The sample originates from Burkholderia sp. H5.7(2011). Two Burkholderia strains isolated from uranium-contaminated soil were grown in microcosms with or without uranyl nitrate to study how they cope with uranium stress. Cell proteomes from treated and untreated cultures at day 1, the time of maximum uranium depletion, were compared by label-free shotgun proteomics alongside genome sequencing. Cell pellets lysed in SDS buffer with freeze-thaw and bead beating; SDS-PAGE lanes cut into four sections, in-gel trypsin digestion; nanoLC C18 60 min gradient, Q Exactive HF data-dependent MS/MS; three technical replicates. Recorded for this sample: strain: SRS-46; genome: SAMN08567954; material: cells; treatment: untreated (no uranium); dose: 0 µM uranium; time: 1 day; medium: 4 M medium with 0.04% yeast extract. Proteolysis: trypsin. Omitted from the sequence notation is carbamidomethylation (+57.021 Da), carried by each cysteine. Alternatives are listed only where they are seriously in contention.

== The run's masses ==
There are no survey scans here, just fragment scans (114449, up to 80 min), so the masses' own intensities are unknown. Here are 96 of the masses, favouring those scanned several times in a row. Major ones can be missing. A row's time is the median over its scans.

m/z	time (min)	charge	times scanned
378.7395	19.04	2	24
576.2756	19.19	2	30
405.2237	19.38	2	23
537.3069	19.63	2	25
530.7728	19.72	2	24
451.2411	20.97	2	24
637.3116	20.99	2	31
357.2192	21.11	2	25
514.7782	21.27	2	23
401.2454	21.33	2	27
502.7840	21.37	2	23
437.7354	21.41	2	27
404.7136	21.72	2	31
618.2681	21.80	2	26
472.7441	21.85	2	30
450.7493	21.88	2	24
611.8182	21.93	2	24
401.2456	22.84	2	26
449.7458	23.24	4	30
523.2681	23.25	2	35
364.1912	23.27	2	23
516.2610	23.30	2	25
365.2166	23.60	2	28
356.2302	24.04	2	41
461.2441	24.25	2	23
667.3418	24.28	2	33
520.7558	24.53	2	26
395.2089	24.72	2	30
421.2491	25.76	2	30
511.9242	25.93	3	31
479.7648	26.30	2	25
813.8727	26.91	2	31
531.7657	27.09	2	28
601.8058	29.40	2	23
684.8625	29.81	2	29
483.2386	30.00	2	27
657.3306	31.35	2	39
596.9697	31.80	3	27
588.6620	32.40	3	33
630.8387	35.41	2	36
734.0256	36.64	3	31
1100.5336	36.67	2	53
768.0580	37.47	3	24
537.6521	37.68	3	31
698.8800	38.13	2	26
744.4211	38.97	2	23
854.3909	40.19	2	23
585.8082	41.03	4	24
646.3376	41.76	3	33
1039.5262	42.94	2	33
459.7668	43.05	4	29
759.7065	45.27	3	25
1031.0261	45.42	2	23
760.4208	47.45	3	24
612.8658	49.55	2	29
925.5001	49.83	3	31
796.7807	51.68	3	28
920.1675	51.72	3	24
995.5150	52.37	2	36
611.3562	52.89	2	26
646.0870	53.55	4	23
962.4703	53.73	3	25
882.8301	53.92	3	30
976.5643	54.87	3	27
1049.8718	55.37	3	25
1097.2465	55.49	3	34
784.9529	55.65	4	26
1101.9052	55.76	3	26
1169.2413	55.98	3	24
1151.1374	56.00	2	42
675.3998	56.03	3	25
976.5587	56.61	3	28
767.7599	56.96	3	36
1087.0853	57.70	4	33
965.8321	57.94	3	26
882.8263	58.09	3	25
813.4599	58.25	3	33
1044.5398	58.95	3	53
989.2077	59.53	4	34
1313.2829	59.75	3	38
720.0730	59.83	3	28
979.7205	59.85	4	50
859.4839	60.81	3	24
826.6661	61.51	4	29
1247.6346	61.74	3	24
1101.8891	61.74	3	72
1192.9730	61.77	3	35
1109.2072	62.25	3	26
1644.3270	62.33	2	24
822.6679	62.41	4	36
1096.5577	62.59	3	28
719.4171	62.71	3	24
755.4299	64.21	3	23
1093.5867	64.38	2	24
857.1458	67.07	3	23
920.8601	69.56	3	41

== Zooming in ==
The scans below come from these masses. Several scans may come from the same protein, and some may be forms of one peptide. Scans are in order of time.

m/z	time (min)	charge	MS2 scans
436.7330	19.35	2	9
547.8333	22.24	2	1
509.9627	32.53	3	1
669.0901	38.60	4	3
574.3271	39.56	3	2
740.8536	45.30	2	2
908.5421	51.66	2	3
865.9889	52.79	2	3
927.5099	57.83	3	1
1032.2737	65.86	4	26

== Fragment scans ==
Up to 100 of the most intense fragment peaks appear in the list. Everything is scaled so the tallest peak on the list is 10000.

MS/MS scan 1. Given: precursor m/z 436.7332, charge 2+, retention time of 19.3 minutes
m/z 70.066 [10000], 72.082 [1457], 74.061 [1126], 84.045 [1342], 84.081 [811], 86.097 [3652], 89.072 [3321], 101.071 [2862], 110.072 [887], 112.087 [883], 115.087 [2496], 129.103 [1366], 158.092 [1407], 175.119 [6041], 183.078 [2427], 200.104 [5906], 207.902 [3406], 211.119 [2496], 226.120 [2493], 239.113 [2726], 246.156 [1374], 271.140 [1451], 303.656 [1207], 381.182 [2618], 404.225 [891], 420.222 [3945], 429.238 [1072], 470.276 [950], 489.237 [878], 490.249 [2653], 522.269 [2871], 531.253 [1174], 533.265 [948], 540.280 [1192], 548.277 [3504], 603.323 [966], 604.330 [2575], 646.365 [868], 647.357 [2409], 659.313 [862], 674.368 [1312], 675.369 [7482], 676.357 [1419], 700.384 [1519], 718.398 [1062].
Sequence: QPNISSAR - 95%
Source protein: Dihydrodipicolinate synthase family protein (DPR02_16110, A0AAP4VS38, Burkholderia cepacia)
Annotated peaks: 70.066 (imm. P) | 84.045 (imm. Q-NH3) | 86.097 (imm. L/I) | 101.071 (a(1)+) | 112.087 (imm. R-NH3) | 158.092 (y(1)-NH3+) | 175.119 (y(1)+) | 226.120 (b(2)+) | 246.156 (y(2)+) | 420.222 (y(4)+) | 522.269 (b(5)-H2O+) | 540.280 (b(5)+) | 647.357 (y(6)+)

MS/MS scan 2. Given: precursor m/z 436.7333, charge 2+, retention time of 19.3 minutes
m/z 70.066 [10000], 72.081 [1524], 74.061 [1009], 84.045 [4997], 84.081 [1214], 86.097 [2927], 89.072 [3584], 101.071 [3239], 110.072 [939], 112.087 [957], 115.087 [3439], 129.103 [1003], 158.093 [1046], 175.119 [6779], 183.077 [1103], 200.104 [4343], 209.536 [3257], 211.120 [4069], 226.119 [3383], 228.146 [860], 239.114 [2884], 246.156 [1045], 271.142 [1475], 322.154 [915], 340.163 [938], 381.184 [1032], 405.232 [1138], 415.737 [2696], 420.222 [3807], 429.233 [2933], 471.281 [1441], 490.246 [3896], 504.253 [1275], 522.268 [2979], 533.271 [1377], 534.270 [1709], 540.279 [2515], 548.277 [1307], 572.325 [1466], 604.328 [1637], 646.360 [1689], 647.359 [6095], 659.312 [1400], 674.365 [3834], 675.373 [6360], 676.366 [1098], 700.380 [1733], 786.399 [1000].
Same precursor as scan 1 and at about the same time. The peaks in common include that scan's b(2)+, b(5)+, y(1)+, y(2)+ and y(4)+.
Sequence: QPNISSAR - 99%
Source protein: Dihydrodipicolinate synthase family protein (DPR02_16110, A0AAP4VS38, Burkholderia cepacia)
Annotated peaks: 70.066 (imm. P) | 84.045 (imm. Q-NH3) | 86.097 (imm. L/I) | 101.071 (a(1)+) | 112.087 (imm. R-NH3) | 158.093 (y(1)-NH3+) | 175.119 (y(1)+) | 226.119 (b(2)+) | 228.146 (y(2)-H2O+) | 246.156 (y(2)+) | 322.154 (b(3)-H2O+) | 340.163 (b(3)+) | 420.222 (y(4)+) | 522.268 (b(5)-H2O+) | 540.279 (b(5)+)

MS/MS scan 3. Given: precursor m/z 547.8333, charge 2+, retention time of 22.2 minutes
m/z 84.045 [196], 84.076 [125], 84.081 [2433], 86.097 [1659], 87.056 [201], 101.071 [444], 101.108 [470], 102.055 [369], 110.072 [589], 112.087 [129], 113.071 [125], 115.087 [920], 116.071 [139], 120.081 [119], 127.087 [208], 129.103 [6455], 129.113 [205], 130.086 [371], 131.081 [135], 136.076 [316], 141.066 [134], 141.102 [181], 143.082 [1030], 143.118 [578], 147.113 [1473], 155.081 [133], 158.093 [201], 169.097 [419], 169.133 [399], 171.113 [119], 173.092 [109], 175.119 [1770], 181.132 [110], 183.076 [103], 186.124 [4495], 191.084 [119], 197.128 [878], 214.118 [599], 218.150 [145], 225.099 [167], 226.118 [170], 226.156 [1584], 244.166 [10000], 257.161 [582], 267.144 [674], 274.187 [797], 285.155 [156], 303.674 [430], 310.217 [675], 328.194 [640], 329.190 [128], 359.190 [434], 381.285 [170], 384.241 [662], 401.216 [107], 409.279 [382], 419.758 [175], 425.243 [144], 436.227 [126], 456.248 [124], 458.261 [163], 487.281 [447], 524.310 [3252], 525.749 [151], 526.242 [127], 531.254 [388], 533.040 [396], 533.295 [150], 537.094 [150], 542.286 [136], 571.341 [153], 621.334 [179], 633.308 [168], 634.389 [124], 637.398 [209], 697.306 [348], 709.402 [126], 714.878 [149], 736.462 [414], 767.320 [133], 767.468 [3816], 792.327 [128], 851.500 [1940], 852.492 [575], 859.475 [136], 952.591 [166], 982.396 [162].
Sequence: AAGKPVLVDPK - 99%
Source protein: Carbohydrate kinase PfkB domain-containing protein (BW685_28685, A0A1R1J587, Burkholderia ubonensis)
Annotated peaks: 84.081 (imm. K-NH3) | 86.097 (imm. L/I) | 101.108 (imm. K) | 115.087 (a(2)+) | 129.103 (y(1)-H2O+) | 130.086 (y(1)-NH3+) | 143.082 (b(2)+) | 147.113 (y(1)+) | 169.133 (int. PV-CO) | 186.124 (int. GK) | 197.128 (int. PV) | 226.156 (y(2)-H2O+) | 244.166 (y(2)+) | 257.161 (int. AGK) | 328.194 (b(4)+) | 359.190 (y(3)+) | 384.241 (y(7)++) | 409.279 (int. PVLV) | 425.243 (b(5)+) | 458.261 (y(4)+) | 524.310 (b(6)+) | 571.341 (y(5)+) | 637.398 (b(7)+) | 736.462 (b(8)+) | 767.468 (y(7)+) | 851.500 (b(9)+) | 952.591 (y(9)+)

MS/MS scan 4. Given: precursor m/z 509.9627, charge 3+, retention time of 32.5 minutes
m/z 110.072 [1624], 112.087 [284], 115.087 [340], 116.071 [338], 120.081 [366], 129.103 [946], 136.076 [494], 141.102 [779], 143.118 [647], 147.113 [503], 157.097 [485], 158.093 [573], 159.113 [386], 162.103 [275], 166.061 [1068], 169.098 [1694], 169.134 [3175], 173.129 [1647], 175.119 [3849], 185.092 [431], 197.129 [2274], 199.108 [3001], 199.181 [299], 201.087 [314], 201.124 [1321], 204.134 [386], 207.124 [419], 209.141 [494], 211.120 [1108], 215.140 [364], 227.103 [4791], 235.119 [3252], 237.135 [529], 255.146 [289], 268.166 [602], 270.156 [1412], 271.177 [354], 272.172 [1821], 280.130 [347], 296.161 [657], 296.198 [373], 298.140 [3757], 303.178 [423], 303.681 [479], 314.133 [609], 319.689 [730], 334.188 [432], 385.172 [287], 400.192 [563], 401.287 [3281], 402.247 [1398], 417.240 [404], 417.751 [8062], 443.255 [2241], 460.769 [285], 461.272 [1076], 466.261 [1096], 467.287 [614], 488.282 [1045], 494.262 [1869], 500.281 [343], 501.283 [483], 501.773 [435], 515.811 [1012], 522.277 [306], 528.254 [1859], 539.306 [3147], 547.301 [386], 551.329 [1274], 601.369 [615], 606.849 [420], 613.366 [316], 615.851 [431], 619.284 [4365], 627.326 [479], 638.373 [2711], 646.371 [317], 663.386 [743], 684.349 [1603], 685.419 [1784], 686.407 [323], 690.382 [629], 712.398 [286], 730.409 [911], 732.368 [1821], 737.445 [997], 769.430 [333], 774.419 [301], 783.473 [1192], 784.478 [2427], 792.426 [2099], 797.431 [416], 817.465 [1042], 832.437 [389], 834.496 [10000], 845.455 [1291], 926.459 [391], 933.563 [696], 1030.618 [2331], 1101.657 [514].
Sequence: ISPEAPVPVVHVQR - 99%
Source protein: Carbohydrate kinase PfkB domain-containing protein (BW685_28685, A0A1R1J587, Burkholderia ubonensis)
Annotated peaks: 110.072 (imm. H) | 112.087 (imm. R-NH3) | 158.093 (y(1)-NH3+) | 173.129 (a(2)+) | 175.119 (y(1)+) | 201.124 (b(2)+) | 268.166 (int. APV) | 270.156 (y(4)++) | 280.130 (int. PEA-H2O) | 296.198 (int. VPV) | 298.140 (int. PEA) | 303.178 (y(2)+) | 314.133 (int. SPE) | 319.689 (y(5)++) | 385.172 (int. SPEA) | 402.247 (y(3)+) | 417.751 (y(7)++) | 443.255 (y(12)+++) | 467.287 (y(8)++) | 494.262 (int. PEAPV) | 515.811 (y(9)++) | 522.277 (y(4)-NH3+) | 539.306 (y(4)+) | 551.329 (y(10)++) | 606.849 (y(11)-H2O++) | 615.851 (y(11)++) | 638.373 (y(5)+) | 737.445 (y(6)+) | 817.465 (y(7)-NH3+) | 834.496 (y(7)+) | 933.563 (y(8)+) | 1030.618 (y(9)+) | 1101.657 (y(10)+)

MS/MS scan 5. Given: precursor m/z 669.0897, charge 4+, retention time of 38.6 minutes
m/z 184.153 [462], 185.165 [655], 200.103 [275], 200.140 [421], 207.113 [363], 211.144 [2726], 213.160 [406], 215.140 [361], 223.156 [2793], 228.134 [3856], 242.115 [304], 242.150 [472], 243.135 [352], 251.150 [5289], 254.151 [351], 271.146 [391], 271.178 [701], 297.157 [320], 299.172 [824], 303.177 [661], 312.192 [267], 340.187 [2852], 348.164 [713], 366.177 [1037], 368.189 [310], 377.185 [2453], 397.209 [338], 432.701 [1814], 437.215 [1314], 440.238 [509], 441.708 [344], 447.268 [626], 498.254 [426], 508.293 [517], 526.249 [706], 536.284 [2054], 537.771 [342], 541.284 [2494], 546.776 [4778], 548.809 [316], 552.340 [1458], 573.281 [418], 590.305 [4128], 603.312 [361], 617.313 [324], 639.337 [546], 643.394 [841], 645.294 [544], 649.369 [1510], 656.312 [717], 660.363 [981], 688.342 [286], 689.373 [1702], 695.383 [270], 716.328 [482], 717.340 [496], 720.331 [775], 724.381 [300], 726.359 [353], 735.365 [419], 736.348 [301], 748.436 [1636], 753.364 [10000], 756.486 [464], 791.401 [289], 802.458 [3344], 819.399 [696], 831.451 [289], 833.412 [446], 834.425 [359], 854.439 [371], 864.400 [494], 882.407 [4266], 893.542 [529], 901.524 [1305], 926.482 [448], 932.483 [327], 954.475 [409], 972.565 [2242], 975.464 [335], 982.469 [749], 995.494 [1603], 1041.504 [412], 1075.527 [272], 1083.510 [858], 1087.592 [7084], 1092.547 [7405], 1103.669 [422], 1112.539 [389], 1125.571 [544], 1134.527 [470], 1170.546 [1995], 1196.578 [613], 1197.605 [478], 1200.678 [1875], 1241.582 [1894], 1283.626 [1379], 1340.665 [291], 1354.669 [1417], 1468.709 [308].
Sequence: AGVASTYVGHPLADEIPLEPDTHGAR - 90%
Source protein: a variant or close relative of Lipid-A-disaccharide synthase (lpxB, A0AA88Z4B4, Burkholderia cepacia)
Annotated peaks: 200.140 (a(3)+) | 228.134 (b(3)+) | 271.146 (y(5)++) | 271.178 (a(4)+) | 299.172 (b(4)+) | 303.177 (y(3)+) | 340.187 (int. EIP) | 377.185 (y(7)++) | 397.209 (int. PLAD) | 432.701 (y(8)-H2O++) | 440.238 (y(4)+) | 441.708 (y(8)++) | 498.254 (y(9)++) | 526.249 (int. PLADE) | 537.771 (y(10)-H2O++) | 541.284 (y(5)+) | 546.776 (y(10)++) | 603.312 (y(11)++) | 639.337 (int. PLADEI) | 656.312 (y(6)+) | 753.364 (y(7)+) | 791.401 (b(16)++) | 864.400 (y(8)-H2O+) | 882.407 (y(8)+) | 954.475 (y(18)-NH3++) | 995.494 (y(9)+) | 1075.527 (y(10)-NH3+) | 1092.547 (y(10)+) | 1468.709 (b(15)+)
Apparently also in the isolation window: HLDAVLVPGGFGR, charge 2, m/z 669.37; its peaks: 251.150 (b(2)+) | 366.177 (b(3)+) | 437.215 (b(4)+) | 536.284 (b(5)+) | 590.305 (y(6)+) | 649.369 (b(6)+) | 689.373 (y(7)+) | 748.436 (b(7)+) | 802.458 (y(8)+) | 901.524 (y(9)+) | 972.565 (y(10)+) | 1087.592 (y(11)+) | 1200.678 (y(12)+)

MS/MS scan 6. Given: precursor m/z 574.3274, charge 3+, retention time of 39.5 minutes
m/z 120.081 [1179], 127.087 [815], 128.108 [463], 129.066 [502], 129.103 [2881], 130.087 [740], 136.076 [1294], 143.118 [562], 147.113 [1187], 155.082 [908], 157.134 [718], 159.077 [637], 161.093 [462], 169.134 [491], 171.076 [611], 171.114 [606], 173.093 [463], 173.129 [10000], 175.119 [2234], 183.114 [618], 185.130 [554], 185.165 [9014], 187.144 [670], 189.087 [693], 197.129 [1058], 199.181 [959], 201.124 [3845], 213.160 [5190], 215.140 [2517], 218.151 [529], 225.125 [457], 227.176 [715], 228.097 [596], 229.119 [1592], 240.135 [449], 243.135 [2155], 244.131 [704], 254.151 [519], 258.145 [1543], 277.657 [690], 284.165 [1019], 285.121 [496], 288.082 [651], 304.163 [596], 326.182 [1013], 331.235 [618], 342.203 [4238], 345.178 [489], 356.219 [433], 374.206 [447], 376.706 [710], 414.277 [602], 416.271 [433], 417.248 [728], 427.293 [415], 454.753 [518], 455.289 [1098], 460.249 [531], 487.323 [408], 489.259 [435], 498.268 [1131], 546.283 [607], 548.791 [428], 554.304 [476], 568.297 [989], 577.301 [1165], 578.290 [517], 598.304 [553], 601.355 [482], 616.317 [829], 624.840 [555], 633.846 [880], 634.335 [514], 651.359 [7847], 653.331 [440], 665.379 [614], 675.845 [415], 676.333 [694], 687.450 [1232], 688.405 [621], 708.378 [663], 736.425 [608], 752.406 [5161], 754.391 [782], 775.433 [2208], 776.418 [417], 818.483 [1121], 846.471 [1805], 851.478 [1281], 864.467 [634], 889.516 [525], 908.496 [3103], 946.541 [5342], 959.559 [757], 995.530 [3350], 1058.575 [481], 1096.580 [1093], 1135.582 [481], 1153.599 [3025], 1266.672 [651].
Sequence: IVELLGTSGVTPHLER - 99%
Source protein: Carbohydrate kinase PfkB domain-containing protein (BW685_28685, A0A1R1J587, Burkholderia ubonensis)
Annotated peaks: 143.118 (int. LG-CO) | 159.077 (int. GT) | 161.093 (int. TS-CO) | 171.076 (int. TS-H2O) | 171.114 (int. LG) | 173.129 (int. VT-CO) | 175.119 (y(1)+) | 183.114 (int. VT-H2O) | 185.165 (a(2)+) | 189.087 (int. TS) | 199.181 (int. LL-CO) | 201.124 (int. VT) | 213.160 (b(2)+) | 215.140 (int. EL-CO) | 225.125 (int. EL-H2O) | 227.176 (int. LL) | 229.119 (int. VE) | 240.135 (int. GVT-H2O) | 243.135 (int. EL) | 244.131 (int. SGV) | 258.145 (int. GVT) | 277.657 (y(4)++) | 304.163 (y(2)+) | 326.182 (y(5)++) | 342.203 (b(3)+) | 345.178 (int. TSGV) | 356.219 (int. ELL) | 376.706 (y(6)++) | 417.248 (y(3)+) | 427.293 (a(4)+) | 454.753 (y(8)++) | 455.289 (b(4)+) | 489.259 (y(9)-H2O++) | 498.268 (y(9)++) | 548.791 (y(10)++) | 554.304 (y(4)+) | 568.297 (y(11)-H2O++) | 577.301 (y(11)++) | 624.840 (y(12)-H2O++) | 633.846 (y(12)++) | 634.335 (y(5)-NH3+) | 651.359 (y(5)+) | 752.406 (y(6)+) | 851.478 (y(7)+) | 908.496 (y(8)+) | 995.530 (y(9)+) | 1096.580 (y(10)+) | 1135.582 (y(11)-H2O+) | 1153.599 (y(11)+) | 1266.672 (y(12)+)

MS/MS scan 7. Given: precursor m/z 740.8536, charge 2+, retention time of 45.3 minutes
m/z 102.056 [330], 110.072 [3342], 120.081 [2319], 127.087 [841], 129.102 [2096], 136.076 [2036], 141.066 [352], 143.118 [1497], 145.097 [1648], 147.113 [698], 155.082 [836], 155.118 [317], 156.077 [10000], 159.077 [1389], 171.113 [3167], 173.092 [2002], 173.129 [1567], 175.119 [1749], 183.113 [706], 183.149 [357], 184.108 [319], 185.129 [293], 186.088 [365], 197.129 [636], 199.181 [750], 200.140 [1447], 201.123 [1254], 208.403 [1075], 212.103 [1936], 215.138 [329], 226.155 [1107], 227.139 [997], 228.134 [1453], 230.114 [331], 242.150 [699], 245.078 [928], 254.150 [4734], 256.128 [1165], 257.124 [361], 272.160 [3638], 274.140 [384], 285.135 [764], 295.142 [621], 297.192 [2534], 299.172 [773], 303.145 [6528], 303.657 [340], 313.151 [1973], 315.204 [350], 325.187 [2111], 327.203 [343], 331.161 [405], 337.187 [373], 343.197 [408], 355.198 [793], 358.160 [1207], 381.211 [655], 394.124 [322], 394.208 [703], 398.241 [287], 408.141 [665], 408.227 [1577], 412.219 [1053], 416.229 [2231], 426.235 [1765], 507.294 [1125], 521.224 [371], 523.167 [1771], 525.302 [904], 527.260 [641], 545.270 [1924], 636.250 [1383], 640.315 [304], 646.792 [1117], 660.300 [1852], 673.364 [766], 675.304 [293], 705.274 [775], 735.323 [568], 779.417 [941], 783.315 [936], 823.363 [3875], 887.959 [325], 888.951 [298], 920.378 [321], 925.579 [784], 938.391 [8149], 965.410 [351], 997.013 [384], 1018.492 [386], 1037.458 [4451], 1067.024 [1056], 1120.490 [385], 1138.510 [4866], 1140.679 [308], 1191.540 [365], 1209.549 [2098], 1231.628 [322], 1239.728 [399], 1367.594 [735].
Sequence: LGTATVDYDELFH - 99%
Source protein: Carbohydrate kinase PfkB domain-containing protein (BW685_28685, A0A1R1J587, Burkholderia ubonensis)
Annotated peaks: 102.056 (imm. E) | 110.072 (imm. H) | 120.081 (imm. F) | 136.076 (imm. Y) | 141.066 (int. GT-H2O) | 143.118 (a(2)+) | 145.097 (int. TA-CO) | 155.082 (int. TA-H2O) | 156.077 (y(1)+) | 159.077 (int. GT) | 171.113 (b(2)+) | 173.092 (int. TA) | 173.129 (int. TV-CO) | 183.113 (int. TV-H2O) | 201.123 (int. TV) | 212.103 (int. GTA-H2O) | 230.114 (int. GTA) | 245.078 (int. DE) | 254.150 (b(3)-H2O+) | 256.128 (int. TAT-H2O) | 272.160 (b(3)+) | 274.140 (int. TAT) | 285.135 (y(2)-H2O+) | 303.145 (y(2)+) | 315.204 (a(4)+) | 325.187 (b(4)-H2O+) | 331.161 (int. GTAT) | 343.197 (b(4)+) | 358.160 (int. DEL) | 394.124 (int. DYD) | 408.141 (int. YDE) | 416.229 (y(3)+) | 426.235 (b(5)-H2O+) | 521.224 (int. YDEL) | 523.167 (int. DYDE) | 525.302 (b(6)-H2O+) | 527.260 (y(4)-H2O+) | 545.270 (y(4)+) | 646.792 (y(11)-H2O++) | 660.300 (y(5)+) | 675.304 (y(12)-H2O++) | 823.363 (y(6)+) | 920.378 (y(7)-H2O+) | 938.391 (y(7)+) | 1037.458 (y(8)+) | 1120.490 (y(9)-H2O+) | 1138.510 (y(9)+) | 1191.540 (y(10)-H2O+) | 1209.549 (y(10)+)

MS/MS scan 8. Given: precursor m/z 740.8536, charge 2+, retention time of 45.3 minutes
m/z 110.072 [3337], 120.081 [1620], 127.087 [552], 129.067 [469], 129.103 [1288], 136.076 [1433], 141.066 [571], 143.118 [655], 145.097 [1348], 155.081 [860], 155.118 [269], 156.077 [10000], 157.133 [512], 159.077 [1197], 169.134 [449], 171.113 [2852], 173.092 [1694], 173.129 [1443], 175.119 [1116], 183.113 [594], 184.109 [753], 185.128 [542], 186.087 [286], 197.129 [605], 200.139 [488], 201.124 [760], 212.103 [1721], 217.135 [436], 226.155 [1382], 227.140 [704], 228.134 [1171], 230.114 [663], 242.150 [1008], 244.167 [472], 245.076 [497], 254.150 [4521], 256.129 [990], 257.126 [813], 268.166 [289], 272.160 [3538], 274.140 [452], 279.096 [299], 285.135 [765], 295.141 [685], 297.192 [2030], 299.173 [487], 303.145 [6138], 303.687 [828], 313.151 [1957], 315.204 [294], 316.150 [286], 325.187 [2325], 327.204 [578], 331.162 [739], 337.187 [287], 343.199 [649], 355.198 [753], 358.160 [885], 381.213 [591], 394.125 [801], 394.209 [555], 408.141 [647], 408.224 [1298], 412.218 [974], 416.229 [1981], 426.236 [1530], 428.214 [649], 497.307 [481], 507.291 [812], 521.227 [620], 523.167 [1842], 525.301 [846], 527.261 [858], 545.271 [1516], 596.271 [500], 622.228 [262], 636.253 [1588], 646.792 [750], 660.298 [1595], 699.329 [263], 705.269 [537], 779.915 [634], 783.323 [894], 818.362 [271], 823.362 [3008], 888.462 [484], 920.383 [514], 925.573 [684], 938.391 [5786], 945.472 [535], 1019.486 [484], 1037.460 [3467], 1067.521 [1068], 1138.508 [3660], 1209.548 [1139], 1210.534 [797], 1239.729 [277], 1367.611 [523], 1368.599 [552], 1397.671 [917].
Same precursor as scan 7 and at about the same time. Shared peaks include that scan's y(3)+, y(4)+, y(5)+, y(6)+, y(7)+, y(8)+, y(9)+ and y(10)+.
Sequence: LGTATVDYDELFH - 99%
Source protein: Carbohydrate kinase PfkB domain-containing protein (BW685_28685, A0A1R1J587, Burkholderia ubonensis)
Annotated peaks: 110.072 (imm. H) | 120.081 (imm. F) | 136.076 (imm. Y) | 141.066 (int. GT-H2O) | 143.118 (a(2)+) | 145.097 (int. TA-CO) | 155.081 (int. TA-H2O) | 156.077 (y(1)+) | 159.077 (int. GT) | 171.113 (b(2)+) | 173.092 (int. TA) | 173.129 (int. TV-CO) | 183.113 (int. TV-H2O) | 201.124 (int. TV) | 212.103 (int. GTA-H2O) | 230.114 (int. GTA) | 244.167 (a(3)+) | 245.076 (int. DE) | 254.150 (b(3)-H2O+) | 256.129 (int. TAT-H2O) | 272.160 (b(3)+) | 274.140 (int. TAT) | 279.096 (int. DY) | 285.135 (y(2)-H2O+) | 303.145 (y(2)+) | 315.204 (a(4)+) | 316.150 (int. TVD) | 325.187 (b(4)-H2O+) | 331.162 (int. GTAT) | 343.199 (b(4)+) | 358.160 (int. DEL) | 394.125 (int. DYD) | 408.141 (int. YDE) | 416.229 (y(3)+) | 426.236 (b(5)-H2O+) | 521.227 (int. YDEL) | 523.167 (int. DYDE) | 525.301 (b(6)-H2O+) | 527.261 (y(4)-H2O+) | 545.271 (y(4)+) | 596.271 (y(10)-H2O++) | 646.792 (y(11)-H2O++) | 660.298 (y(5)+) | 823.362 (y(6)+) | 920.383 (y(7)-H2O+) | 938.391 (y(7)+) | 1037.460 (y(8)+) | 1138.508 (y(9)+) | 1209.548 (y(10)+) | 1367.611 (y(12)+)

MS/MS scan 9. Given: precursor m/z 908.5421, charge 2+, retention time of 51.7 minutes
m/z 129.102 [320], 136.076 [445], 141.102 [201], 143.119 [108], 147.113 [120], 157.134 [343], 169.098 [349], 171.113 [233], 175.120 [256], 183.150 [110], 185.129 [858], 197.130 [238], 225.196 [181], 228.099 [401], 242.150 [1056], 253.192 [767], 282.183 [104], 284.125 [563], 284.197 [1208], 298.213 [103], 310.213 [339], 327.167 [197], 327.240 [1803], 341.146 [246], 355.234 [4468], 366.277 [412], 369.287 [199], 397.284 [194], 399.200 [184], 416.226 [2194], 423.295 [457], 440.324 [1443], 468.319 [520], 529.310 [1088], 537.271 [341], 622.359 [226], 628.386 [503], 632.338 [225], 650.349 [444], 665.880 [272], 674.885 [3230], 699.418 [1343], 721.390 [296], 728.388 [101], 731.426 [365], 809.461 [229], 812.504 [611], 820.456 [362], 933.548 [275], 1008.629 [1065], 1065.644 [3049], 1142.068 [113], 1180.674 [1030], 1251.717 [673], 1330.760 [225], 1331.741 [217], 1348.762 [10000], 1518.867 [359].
Sequence: IALGLPADGPVIAVLPGSR - 99%
Source protein: Lipid-A-disaccharide synthase (lpxB, A0AA88Z4B4, Burkholderia cepacia)
Annotated peaks: 141.102 (int. PA-CO) | 143.119 (int. LG-CO) | 157.134 (a(2)+) | 169.098 (int. PA) | 171.113 (int. LG) | 175.120 (y(1)+) | 185.129 (b(2)+) | 197.130 (int. PV) | 242.150 (int. ALG) | 282.183 (int. LPA) | 284.125 (int. PAD) | 284.197 (int. LGL) | 298.213 (b(3)+) | 310.213 (int. PVI) | 327.240 (a(4)+) | 341.146 (int. PADG) | 355.234 (b(4)+) | 397.284 (int. IAVL) | 399.200 (y(4)-NH3+) | 416.226 (y(4)+) | 440.324 (a(5)+) | 468.319 (b(5)+) | 529.310 (y(5)+) | 537.271 (int. PADGPV) | 665.880 (y(14)-H2O++) | 674.885 (y(14)++) | 699.418 (y(7)+) | 731.426 (y(15)++) | 812.504 (y(8)+) | 1008.629 (y(10)+) | 1065.644 (y(11)+) | 1180.674 (y(12)+) | 1251.717 (y(13)+) | 1330.760 (y(14)-H2O+) | 1331.741 (y(14)-NH3+) | 1348.762 (y(14)+) | 1518.867 (y(16)+)

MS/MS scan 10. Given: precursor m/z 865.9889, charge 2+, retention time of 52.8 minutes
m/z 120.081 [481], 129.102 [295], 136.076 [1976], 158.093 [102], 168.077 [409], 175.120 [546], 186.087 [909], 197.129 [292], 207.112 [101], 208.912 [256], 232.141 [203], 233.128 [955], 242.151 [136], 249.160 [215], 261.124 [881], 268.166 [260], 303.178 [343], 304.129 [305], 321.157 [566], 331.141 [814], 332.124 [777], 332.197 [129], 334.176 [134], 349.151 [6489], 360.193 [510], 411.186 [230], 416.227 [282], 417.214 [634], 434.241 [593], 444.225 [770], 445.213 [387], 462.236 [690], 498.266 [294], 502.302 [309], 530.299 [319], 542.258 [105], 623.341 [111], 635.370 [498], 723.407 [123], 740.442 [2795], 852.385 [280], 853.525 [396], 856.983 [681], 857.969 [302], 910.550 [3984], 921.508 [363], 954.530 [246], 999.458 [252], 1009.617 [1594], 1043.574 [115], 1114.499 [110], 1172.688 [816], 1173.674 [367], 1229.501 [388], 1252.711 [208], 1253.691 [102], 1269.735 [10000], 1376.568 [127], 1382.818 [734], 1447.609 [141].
Sequence: QGYLPYVGLPNILAGR - 99%
Source protein: Lipid-A-disaccharide synthase (lpxB, A0AA88Z4B4, Burkholderia cepacia)
Annotated peaks: 136.076 (imm. Y) | 158.093 (a(2)+) | 168.077 (b(2)-H2O+) | 175.120 (y(1)+) | 186.087 (b(2)+) | 232.141 (y(2)+) | 233.128 (int. PY-CO) | 242.151 (int. LAG) | 261.124 (int. PY) | 268.166 (int. GLP) | 303.178 (y(3)+) | 321.157 (a(3)+) | 331.141 (b(3)-H2O+) | 332.124 (b(3)-NH3+) | 334.176 (int. GYL) | 349.151 (b(3)+) | 360.193 (int. PYV) | 417.214 (int. PYVG) | 434.241 (a(4)+) | 444.225 (b(4)-H2O+) | 445.213 (b(4)-NH3+) | 462.236 (b(4)+) | 530.299 (int. PYVGL) | 542.258 (b(5)-NH3+) | 635.370 (y(12)++) | 740.442 (y(7)+) | 853.525 (y(8)+) | 856.983 (prec-H2O++) | 910.550 (y(9)+) | 1009.617 (y(10)+) | 1172.688 (y(11)+) | 1252.711 (y(12)-NH3+) | 1269.735 (y(12)+) | 1382.818 (y(13)+)

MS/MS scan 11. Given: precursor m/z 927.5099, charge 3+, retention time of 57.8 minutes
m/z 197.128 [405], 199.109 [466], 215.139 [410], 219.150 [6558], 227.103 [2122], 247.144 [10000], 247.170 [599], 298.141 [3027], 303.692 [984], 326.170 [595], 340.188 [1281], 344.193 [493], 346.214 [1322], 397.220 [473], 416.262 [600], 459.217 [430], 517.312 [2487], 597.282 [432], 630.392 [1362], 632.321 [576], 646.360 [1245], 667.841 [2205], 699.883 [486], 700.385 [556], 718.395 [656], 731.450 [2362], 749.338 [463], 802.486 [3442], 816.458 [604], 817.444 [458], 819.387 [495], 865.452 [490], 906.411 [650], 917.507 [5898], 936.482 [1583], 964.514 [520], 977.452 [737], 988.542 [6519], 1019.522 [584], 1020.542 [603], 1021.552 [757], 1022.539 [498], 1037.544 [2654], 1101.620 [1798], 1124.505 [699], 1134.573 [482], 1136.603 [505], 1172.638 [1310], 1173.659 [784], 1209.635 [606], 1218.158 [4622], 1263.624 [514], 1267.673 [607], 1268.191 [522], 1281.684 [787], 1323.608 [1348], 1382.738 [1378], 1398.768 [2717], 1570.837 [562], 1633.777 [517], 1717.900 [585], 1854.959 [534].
Sequence: FVVPELLQHFATPEALADATLTQLR - 99%
Source protein: Lipid-A-disaccharide synthase (lpxB, A0AA88Z4B4, Burkholderia cepacia)
Annotated peaks: 197.128 (int. VP) | 199.109 (int. TP) | 215.139 (int. TL) | 219.150 (a(2)+) | 227.103 (int. PE) | 247.144 (b(2)+) | 298.141 (int. PEA) | 326.170 (int. VPE) | 340.188 (int. PEL) | 346.214 (b(3)+) | 416.262 (y(3)+) | 517.312 (y(4)+) | 630.392 (y(5)+) | 699.883 (y(13)++) | 700.385 (y(13)++ 13C) | 731.450 (y(6)+) | 802.486 (y(7)+) | 917.507 (y(8)+) | 988.542 (y(9)+) | 1101.620 (y(10)+) | 1209.635 (y(22)-NH3++) | 1218.158 (y(22)++) | 1267.673 (y(23)++) | 1281.684 (b(11)+) | 1382.738 (b(12)+) | 1398.768 (y(13)+) | 1570.837 (y(15)+) | 1717.900 (y(16)+) | 1854.959 (y(17)+)

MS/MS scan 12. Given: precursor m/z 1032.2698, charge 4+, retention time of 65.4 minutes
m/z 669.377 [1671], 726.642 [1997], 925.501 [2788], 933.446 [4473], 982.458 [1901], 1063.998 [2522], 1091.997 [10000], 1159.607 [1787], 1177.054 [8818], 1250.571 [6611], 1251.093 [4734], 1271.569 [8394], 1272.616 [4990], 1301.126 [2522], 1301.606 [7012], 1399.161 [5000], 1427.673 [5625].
Sequence: unidentified

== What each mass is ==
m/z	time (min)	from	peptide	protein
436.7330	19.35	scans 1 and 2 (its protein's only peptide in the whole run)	QPNISSAR	Dihydrodipicolinate synthase family protein (A0AAP4VS38) (rests on one peptide)
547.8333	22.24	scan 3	AAGKPVLVDPK	Carbohydrate kinase PfkB domain-containing protein (A0A1R1J587)
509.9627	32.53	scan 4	ISPEAPVPVVHVQR	Carbohydrate kinase PfkB domain-containing protein (A0A1R1J587)
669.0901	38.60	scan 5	AGVASTYVGHPLADEIPLEPDTHGAR	a variant or close relative of lpxB
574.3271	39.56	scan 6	IVELLGTSGVTPHLER	Carbohydrate kinase PfkB domain-containing protein (A0A1R1J587)
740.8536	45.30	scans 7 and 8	LGTATVDYDELFH	Carbohydrate kinase PfkB domain-containing protein (A0A1R1J587)
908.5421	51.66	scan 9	IALGLPADGPVIAVLPGSR	lpxB
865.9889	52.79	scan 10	QGYLPYVGLPNILAGR	lpxB
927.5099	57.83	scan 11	FVVPELLQHFATPEALADATLTQLR	lpxB
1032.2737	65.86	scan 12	unlabelled	-

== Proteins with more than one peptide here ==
- Scans 3, 4, 6, 7 and 8: 4 peptides of Carbohydrate kinase PfkB domain-containing protein (BW685_28685, A0A1R1J587, Burkholderia ubonensis). These scans cover residues 52-65, 102-117, 189-199 and 317-329 of its 329 residues.
- Scans 5, 9, 10 and 11: 4 peptides of Lipid-A-disaccharide synthase (lpxB, A0AA88Z4B4, Burkholderia cepacia) or of its close relatives.